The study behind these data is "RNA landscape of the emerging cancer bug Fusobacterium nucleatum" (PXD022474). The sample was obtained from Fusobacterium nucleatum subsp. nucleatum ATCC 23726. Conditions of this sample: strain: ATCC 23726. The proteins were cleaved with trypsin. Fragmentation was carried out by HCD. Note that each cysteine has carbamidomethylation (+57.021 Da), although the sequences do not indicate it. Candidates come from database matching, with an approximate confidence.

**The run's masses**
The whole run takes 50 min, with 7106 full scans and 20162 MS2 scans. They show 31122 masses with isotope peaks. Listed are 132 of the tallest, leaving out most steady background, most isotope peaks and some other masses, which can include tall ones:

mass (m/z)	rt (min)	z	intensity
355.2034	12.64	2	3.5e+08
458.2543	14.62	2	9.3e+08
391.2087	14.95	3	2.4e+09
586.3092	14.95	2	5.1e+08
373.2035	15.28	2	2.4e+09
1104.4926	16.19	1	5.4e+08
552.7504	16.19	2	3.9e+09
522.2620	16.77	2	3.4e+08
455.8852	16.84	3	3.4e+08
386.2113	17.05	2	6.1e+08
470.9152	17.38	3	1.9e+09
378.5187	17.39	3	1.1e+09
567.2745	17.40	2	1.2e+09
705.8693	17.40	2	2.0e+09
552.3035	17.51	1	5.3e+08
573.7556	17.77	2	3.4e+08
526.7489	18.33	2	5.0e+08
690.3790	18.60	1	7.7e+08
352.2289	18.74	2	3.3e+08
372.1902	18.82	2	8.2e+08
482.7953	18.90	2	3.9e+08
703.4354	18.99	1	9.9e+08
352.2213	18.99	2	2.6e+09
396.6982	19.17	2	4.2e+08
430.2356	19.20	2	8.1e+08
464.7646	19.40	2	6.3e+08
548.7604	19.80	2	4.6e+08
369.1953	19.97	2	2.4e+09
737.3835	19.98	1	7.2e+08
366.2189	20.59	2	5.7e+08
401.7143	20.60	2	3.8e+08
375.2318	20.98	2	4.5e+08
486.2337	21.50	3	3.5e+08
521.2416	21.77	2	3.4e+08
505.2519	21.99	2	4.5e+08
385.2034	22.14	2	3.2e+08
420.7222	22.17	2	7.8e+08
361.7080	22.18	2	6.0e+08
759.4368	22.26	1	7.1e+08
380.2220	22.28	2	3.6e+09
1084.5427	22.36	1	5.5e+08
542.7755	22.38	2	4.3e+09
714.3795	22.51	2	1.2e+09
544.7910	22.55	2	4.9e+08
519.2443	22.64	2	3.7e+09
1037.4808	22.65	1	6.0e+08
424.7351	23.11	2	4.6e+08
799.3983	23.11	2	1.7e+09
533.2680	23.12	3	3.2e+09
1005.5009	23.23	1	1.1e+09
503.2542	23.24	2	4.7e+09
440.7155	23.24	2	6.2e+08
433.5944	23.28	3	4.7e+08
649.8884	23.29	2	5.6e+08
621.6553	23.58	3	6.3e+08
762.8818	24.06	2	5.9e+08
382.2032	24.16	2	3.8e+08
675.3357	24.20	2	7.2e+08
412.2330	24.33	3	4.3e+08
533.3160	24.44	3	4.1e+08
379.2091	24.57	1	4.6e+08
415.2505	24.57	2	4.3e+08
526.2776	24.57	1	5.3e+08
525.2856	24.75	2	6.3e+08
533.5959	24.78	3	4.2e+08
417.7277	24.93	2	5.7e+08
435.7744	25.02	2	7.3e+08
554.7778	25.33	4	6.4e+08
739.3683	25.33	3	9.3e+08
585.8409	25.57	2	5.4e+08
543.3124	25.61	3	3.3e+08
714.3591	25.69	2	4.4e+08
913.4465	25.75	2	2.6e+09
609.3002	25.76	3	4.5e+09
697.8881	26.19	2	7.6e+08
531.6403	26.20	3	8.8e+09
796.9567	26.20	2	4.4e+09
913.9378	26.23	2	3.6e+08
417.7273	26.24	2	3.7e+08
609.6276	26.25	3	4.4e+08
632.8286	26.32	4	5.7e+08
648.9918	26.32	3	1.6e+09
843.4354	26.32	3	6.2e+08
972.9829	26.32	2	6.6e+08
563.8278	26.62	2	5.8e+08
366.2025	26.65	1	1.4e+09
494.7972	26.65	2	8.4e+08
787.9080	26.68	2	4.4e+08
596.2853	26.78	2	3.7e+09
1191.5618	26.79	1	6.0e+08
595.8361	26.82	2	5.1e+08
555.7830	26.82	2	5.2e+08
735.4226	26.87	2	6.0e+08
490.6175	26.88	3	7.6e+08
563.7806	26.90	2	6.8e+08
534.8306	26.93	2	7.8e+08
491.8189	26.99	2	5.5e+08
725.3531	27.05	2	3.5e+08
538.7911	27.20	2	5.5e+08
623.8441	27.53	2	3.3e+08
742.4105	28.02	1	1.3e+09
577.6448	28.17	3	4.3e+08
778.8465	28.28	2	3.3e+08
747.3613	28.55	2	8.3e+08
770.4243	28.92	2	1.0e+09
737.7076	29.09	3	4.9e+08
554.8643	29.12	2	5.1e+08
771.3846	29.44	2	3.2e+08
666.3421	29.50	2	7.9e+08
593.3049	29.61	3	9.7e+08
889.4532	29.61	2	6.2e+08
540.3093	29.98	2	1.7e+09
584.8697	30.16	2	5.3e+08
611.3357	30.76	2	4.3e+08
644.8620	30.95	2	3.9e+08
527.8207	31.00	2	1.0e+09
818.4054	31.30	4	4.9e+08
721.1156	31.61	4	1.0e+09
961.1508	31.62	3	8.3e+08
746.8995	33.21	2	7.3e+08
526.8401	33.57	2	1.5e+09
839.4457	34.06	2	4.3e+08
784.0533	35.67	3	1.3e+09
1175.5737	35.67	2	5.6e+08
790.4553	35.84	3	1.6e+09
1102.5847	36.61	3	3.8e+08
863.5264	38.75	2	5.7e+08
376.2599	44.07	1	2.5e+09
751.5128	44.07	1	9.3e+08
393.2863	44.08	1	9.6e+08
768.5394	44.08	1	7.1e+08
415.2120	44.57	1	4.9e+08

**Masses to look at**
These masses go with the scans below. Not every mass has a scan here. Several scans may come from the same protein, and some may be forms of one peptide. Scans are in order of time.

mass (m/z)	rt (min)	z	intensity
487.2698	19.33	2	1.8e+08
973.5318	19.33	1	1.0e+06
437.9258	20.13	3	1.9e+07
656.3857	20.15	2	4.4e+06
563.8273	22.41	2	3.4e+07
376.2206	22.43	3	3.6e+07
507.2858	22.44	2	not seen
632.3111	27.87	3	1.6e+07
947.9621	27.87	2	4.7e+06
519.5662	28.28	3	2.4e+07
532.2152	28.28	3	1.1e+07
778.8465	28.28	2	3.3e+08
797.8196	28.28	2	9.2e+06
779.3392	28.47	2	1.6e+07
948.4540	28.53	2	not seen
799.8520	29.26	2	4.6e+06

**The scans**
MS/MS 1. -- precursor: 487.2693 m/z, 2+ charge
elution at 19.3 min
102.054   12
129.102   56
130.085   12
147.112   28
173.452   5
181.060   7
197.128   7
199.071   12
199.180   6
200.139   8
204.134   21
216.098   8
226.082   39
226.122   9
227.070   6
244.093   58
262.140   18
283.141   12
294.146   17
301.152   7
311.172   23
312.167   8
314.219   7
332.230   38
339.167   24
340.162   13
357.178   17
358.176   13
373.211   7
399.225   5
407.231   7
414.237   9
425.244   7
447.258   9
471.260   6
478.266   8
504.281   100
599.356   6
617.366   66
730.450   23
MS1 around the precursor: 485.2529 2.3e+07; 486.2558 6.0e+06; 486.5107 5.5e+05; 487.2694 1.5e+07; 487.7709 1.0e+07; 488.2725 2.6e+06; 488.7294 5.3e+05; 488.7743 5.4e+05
Plausible peptides:
  ENLLGDKGK - very strong, 99%
What each peak is: 147.112 = y1+; 204.134 = y2+; 332.230 = y3+; 447.258 = y4+; 504.281 = y5+; 617.366 = y6+; 730.450 = y7+; 244.093 = b2+; 357.178 = b3+; 129.102 = y1-H2O+; 130.085 = y1-NH3+; 314.219 = y3-H2O+; 599.356 = y6-H2O+; 414.237 = y8-NH3++; 226.082 = b2-H2O+; 227.070 = b2-NH3+; 339.167 = b3-H2O+; 102.054 = a1+; 216.098 = a2+; 478.266 = precursor-H2O++; 301.152 = int. GDK; 358.176 = int. GDKG; 399.225 = int. LLGD

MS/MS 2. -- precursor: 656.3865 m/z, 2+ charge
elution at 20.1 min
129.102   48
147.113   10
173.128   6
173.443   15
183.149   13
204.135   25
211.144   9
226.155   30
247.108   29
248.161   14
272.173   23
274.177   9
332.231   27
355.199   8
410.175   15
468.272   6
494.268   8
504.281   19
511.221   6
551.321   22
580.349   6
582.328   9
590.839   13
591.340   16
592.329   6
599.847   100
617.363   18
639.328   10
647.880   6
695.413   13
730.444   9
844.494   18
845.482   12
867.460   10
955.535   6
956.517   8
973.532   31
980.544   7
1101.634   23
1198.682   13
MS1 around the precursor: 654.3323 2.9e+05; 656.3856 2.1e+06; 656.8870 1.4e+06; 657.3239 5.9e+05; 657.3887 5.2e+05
Against scan 1, the neutral mass is about 338.23 Da heavier. Recurring here: scan 1's y1+, y2+, y3+, y5+, y6+ and y7+. Moved by the same mass: scan 1's b2+ to 582.328 (b5+ here), b3+ to 695.413 (b6+ here).
Plausible peptides:
  IPKENLLGDKGK - very strong, 99%
What each peak is: 147.113 = y1+; 204.135 = y2+; 332.231 = y3+; 504.281 = y5+; 617.363 = y6+; 730.444 = y7+; 844.494 = y8+; 973.532 = y9+; 1101.634 = y10+; 551.321 = y10++; 1198.682 = y11+; 599.847 = y11++; 211.144 = b2+; 582.328 = b5+; 695.413 = b6+; 980.544 = b9+; 129.102 = y1-H2O+; 955.535 = y9-H2O+; 956.517 = y9-NH3+; 590.839 = y11-H2O++; 591.340 = y11-NH3++; 183.149 = a2+; 647.880 = precursor-NH3++; 226.155 = int. PK; 355.199 = int. PKE

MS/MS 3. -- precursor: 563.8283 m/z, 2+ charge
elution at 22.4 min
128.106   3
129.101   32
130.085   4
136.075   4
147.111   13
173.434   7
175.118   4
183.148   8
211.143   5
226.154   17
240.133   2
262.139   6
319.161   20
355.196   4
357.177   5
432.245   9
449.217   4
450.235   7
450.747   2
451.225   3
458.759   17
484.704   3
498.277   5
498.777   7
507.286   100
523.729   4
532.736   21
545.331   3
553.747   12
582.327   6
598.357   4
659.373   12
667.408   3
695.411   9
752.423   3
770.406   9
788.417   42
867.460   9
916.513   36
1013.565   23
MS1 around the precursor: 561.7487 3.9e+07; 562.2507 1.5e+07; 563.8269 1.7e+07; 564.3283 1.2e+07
Relative to scan 2, this peptide measures about 185.12 Da lighter. Shared peaks include that scan's b2+, b5+, b6+ and y1+. Shifted by that mass: scan 2's y5+ to 319.161 (y3+ here), y6+ to 432.245 (y4+ here), y7+ to 545.331 (y5+ here), y8+ to 659.373 (y6+ here), y9+ to 788.417 (y7+ here).
Plausible peptides:
  IPKENLLGDK - very strong, 99%
What each peak is: 147.111 = y1+; 262.139 = y2+; 319.161 = y3+; 432.245 = y4+; 545.331 = y5+; 659.373 = y6+; 788.417 = y7+; 916.513 = y8+; 458.759 = y8++; 1013.565 = y9+; 507.286 = y9++; 211.143 = b2+; 582.327 = b5+; 695.411 = b6+; 129.101 = y1-H2O+; 130.085 = y1-NH3+; 770.406 = y7-H2O+; 498.277 = y9-H2O++; 498.777 = y9-NH3++; 183.148 = a2+; 226.154 = int. PK; 355.196 = int. PKE; 357.177 = int. ENL

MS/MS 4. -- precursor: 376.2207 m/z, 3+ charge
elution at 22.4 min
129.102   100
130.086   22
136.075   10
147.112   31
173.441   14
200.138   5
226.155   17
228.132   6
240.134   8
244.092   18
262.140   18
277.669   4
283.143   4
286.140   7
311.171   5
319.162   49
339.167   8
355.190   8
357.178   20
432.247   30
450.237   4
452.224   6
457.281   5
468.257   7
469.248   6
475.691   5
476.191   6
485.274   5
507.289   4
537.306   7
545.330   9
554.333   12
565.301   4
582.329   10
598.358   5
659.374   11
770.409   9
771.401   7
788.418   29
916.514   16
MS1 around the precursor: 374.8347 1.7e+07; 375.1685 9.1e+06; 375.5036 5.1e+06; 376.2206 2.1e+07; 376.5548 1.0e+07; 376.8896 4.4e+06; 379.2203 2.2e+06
Same neutral mass as scan 3, in a different charge state and at about the same time. Shared peaks include that scan's y2+, y3+, y4+, y5+, y6+, y7+, y8+ and y9++.
Plausible peptides:
  IPKENLLGDK - very strong, 99%
What each peak is: 147.112 = y1+; 262.140 = y2+; 319.162 = y3+; 432.247 = y4+; 545.330 = y5+; 659.374 = y6+; 788.418 = y7+; 916.514 = y8+; 507.289 = y9++; 582.329 = b5+; 129.102 = y1-H2O+; 130.086 = y1-NH3+; 770.409 = y7-H2O+; 771.401 = y7-NH3+; 565.301 = b5-NH3+; 554.333 = a5+; 226.155 = int. PK; 244.092 = int. EN; 286.140 = int. LGD; 339.167 = int. ENL-H2O; 357.178 = int. ENL; 485.274 = int. KENL

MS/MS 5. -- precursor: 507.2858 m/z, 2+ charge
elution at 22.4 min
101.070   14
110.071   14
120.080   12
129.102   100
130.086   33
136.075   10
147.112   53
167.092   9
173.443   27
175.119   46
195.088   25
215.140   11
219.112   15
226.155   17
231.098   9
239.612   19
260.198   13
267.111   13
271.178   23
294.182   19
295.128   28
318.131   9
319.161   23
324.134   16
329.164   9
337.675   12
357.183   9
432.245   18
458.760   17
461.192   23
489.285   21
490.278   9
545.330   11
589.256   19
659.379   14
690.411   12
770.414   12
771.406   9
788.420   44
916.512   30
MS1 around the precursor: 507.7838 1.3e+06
Against scan 4, the neutral mass is about 113.08 Da lighter. Recurring here: that scan's y1+, y3+, y4+, y5+, y6+, y7+ and y8+.
Plausible peptides:
  PKENLLGDK - very strong, 99%
What each peak is: 147.112 = y1+; 319.161 = y3+; 432.245 = y4+; 545.330 = y5+; 659.379 = y6+; 788.420 = y7+; 916.512 = y8+; 458.760 = y8++; 226.155 = b2+; 129.102 = y1-H2O+; 130.086 = y1-NH3+

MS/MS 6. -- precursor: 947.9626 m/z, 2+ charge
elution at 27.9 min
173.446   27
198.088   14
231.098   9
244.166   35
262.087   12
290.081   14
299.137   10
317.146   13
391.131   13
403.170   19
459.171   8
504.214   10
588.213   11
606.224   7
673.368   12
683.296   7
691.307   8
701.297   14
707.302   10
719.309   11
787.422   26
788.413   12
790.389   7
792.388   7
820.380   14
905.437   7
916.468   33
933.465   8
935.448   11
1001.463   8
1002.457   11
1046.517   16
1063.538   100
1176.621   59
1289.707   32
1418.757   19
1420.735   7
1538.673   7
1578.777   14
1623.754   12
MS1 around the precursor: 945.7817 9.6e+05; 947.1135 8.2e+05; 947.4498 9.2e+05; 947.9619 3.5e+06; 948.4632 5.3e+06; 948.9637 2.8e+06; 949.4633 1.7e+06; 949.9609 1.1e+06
Plausible peptides:
  GSATCELIFENCRIPK - very strong, 99%
What each peak is: 244.166 = y2+; 787.422 = y6+; 916.468 = y7+; 1063.538 = y8+; 1176.621 = y9+; 1289.707 = y10+; 1418.757 = y11+; 1578.777 = y12+; 317.146 = b4+; 606.224 = b6+; 719.309 = b7+; 1538.673 = b13+; 1046.517 = y8-NH3+; 198.088 = b3-H2O+; 299.137 = b4-H2O+; 459.171 = b5-H2O+; 588.213 = b6-H2O+; 701.297 = b7-H2O+; 691.307 = a7+; 262.087 = int. TC; 290.081 = int. CE; 391.131 = int. TCE; 504.214 = int. TCEL

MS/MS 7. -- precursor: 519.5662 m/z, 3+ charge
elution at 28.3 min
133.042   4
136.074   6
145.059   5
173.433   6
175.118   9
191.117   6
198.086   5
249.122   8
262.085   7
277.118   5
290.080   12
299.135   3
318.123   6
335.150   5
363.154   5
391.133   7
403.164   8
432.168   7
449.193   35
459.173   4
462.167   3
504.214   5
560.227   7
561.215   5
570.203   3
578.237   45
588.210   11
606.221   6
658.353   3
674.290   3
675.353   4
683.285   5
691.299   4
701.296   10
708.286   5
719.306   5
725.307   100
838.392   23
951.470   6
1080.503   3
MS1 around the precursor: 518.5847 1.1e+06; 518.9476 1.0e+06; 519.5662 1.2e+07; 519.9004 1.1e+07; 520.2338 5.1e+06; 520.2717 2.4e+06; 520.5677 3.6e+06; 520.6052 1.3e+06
Relative to scan 6, the neutral mass is about 338.23 Da lighter. Shared peaks include scan 6's b6+ and b7+. Shifted by that mass: that scan's y6+ to 449.193 (y3+ here), y7+ to 578.237 (y4+ here), y8+ to 725.307 (y5+ here), y9+ to 838.392 (y6+ here), y10+ to 951.470 (y7+ here).
Plausible peptides:
  GSATCELIFENCR - very strong, 99%
What each peak is: 175.118 = y1+; 335.150 = y2+; 449.193 = y3+; 578.237 = y4+; 725.307 = y5+; 363.154 = y5++; 838.392 = y6+; 951.470 = y7+; 1080.503 = y8+; 145.059 = b2+; 606.221 = b6+; 719.306 = b7+; 318.123 = y2-NH3+; 432.168 = y3-NH3+; 560.227 = y4-H2O+; 561.215 = y4-NH3+; 708.286 = y5-NH3+; 198.086 = b3-H2O+; 299.135 = b4-H2O+; 459.173 = b5-H2O+; 588.210 = b6-H2O+; 701.296 = b7-H2O+; 249.122 = int. FE-CO; 262.085 = int. TC; 277.118 = int. FE; 290.080 = int. CE; 403.164 = int. CEL; 462.167 = int. ATCE; 504.214 = int. TCEL; 133.042 = Imm-C(cam)

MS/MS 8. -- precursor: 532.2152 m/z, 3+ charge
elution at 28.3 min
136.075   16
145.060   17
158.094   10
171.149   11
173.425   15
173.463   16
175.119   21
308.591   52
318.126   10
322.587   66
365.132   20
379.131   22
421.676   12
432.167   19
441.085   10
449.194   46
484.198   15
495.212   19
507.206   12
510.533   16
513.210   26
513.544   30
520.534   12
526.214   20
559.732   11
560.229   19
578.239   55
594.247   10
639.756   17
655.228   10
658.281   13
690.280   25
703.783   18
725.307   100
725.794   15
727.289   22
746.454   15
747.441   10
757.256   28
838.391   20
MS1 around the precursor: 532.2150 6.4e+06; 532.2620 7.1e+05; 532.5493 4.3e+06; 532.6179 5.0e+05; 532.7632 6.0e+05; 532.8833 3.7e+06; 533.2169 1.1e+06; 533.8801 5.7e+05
Relative to scan 7, the neutral mass is about 37.95 Da heavier. The peaks in common include scan 7's b2+, y1+, y3+, y4+, y5+ and y6+. Shifted by that mass: that scan's b7+ to 757.256.
Plausible peptides:
  GSATCELIFENCR + a calcium ion in place of two protons (+37.947 Da) (site open) - strong, 90%
What each peak is: 175.119 = y1+; 449.194 = y3+; 578.239 = y4+; 725.307 = y5+; 838.391 = y6+; 559.732 = y8++; 639.756 = y9++; 690.280 = y10++; 725.794 = y11++; 484.198 = y11+++; 513.210 = y12+++; 145.060 = b2+; 757.256 = b7+; 158.094 = y1-NH3+; 318.126 = y2-NH3+; 432.167 = y3-NH3+; 560.229 = y4-H2O+; 526.214 = precursor-H2O+++; 513.544 = y12+++ M+1

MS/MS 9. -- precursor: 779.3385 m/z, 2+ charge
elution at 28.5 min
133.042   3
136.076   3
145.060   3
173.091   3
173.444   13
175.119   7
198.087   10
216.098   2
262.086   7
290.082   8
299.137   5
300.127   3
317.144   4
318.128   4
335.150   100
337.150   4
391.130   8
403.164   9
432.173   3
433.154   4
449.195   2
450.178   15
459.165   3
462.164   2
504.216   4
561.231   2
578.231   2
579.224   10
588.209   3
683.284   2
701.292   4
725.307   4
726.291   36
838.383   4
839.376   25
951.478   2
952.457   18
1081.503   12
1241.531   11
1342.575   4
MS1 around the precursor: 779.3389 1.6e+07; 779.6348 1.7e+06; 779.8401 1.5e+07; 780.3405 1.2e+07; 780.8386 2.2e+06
Against scan 7, this peptide measures about 0.99 Da heavier. Recurring here: scan 7's b2+, y1+ and y2+. Moved by the same mass: that scan's y3+ to 450.178, y4+ to 579.224, y5+ to 726.291, y6+ to 839.376, y7+ to 952.457.
Plausible peptides:
  GSATCELIFEN(deam)CR - very strong, 99%
What each peak is: 175.119 = y1+; 335.150 = y2+; 450.178 = y3+; 579.224 = y4+; 726.291 = y5+; 839.376 = y6+; 952.457 = y7+; 1081.503 = y8+; 1241.531 = y9+; 1342.575 = y10+; 145.060 = b2+; 216.098 = b3+; 317.144 = b4+; 318.128 = y2-NH3+; 433.154 = y3-NH3+; 198.087 = b3-H2O+; 299.137 = b4-H2O+; 459.165 = b5-H2O+; 588.209 = b6-H2O+; 701.292 = b7-H2O+; 173.091 = int. AT; 262.086 = int. TC; 290.082 = int. CE; 391.130 = int. TCE; 403.164 = int. CEL; 462.164 = int. ATCE; 504.216 = int. TCEL; 133.042 = Imm-C(cam)

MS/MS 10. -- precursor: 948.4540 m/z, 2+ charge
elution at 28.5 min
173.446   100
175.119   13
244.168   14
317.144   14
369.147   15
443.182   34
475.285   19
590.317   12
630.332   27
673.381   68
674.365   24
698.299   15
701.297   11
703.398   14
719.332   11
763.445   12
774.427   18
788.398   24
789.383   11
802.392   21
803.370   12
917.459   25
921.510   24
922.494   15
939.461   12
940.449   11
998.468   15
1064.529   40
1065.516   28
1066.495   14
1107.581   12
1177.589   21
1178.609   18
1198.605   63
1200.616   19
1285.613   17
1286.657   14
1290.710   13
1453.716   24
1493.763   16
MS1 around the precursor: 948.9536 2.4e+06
Relative to scan 6, this peptide measures about 0.98 Da heavier. The peaks in common include that scan's b4+ and y2+. Shifted by that mass: scan 6's y6+ to 788.398, y7+ to 917.459, y8+ to 1064.529, y9+ to 1177.589, y10+ to 1290.710.
Plausible peptides:
  GSATCELIFEN(deam)CRIPK - strong, 95%
What each peak is: 244.168 = y2+; 673.381 = y5+; 788.398 = y6+; 917.459 = y7+; 1064.529 = y8+; 1177.589 = y9+; 1290.710 = y10+; 317.144 = b4+; 701.297 = b7-H2O+; 939.461 = precursor-H2O++

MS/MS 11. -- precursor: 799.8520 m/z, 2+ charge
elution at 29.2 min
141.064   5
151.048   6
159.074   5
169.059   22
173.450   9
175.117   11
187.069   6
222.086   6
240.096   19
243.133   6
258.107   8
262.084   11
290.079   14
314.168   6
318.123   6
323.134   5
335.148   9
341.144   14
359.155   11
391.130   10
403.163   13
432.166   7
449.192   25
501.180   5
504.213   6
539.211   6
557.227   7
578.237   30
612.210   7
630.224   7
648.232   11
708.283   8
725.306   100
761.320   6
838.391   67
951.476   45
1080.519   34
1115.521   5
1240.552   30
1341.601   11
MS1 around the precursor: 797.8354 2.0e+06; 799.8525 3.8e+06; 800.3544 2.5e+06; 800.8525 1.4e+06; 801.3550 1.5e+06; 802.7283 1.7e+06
Relative to scan 7, this peptide measures about 42.01 Da heavier. The peaks in common include that scan's y1+, y2+, y3+, y4+, y5+, y6+, y7+ and y8+. Moved by the same mass: scan 7's b2+ to 187.069, b6+ to 648.232, b7+ to 761.320.
Plausible peptides:
  (ac)-GSATCELIFENCR - strong, 85%
  other - very weak, 15%
What each peak is: 175.117 = y1+; 335.148 = y2+; 449.192 = y3+; 578.237 = y4+; 725.306 = y5+; 838.391 = y6+; 951.476 = y7+; 1080.519 = y8+; 1240.552 = y9+; 1341.601 = y10+; 187.069 = b2+; 258.107 = b3+; 359.155 = b4+; 648.232 = b6+; 761.320 = b7+; 318.123 = y2-NH3+; 432.166 = y3-NH3+; 708.283 = y5-NH3+; 169.059 = b2-H2O+; 240.096 = b3-H2O+; 341.144 = b4-H2O+; 501.180 = b5-H2O+; 630.224 = b6-H2O+; 159.074 = a2+; 243.133 = int. EL; 290.079 = int. CE; 391.130 = int. TCE; 403.163 = int. CEL; 504.213 = int. TCEL

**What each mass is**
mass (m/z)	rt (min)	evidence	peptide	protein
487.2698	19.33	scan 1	ENLLGDKGK	bcd2
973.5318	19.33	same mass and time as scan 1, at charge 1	ENLLGDKGK	bcd2
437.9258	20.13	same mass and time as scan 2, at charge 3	IPKENLLGDKGK	bcd2
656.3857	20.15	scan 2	IPKENLLGDKGK	bcd2
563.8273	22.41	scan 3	IPKENLLGDK	bcd2
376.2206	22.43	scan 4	IPKENLLGDK	bcd2
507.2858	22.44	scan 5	PKENLLGDK	bcd2
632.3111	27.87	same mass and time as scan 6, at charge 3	GSATCELIFENCRIPK	bcd2
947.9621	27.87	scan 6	GSATCELIFENCRIPK	bcd2
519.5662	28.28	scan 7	GSATCELIFENCR	bcd2
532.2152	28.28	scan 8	GSATCELIFENCR with a calcium ion in place of two protons (+37.947 Da); the site is not settled	bcd2
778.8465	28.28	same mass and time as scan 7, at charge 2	GSATCELIFENCR	bcd2
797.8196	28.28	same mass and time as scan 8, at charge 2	GSATCELIFENCR with a calcium ion in place of two protons (+37.947 Da) (unlocalised)	bcd2
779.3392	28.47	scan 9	GSATCELIFEN(deam)CR	bcd2
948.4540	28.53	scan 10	GSATCELIFEN(deam)CRIPK	bcd2
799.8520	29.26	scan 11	(ac)-GSATCELIFENCR	bcd2

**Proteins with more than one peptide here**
- Scans 1, 2, 3, 4, 5, 6, 7, 8, 9, 10 and 11: 6 peptides of Acyl-CoA dehydrogenase, C-terminal domain protein (bcd2, D5RDU9). These scans cover residues 208-232 of its 381 residues.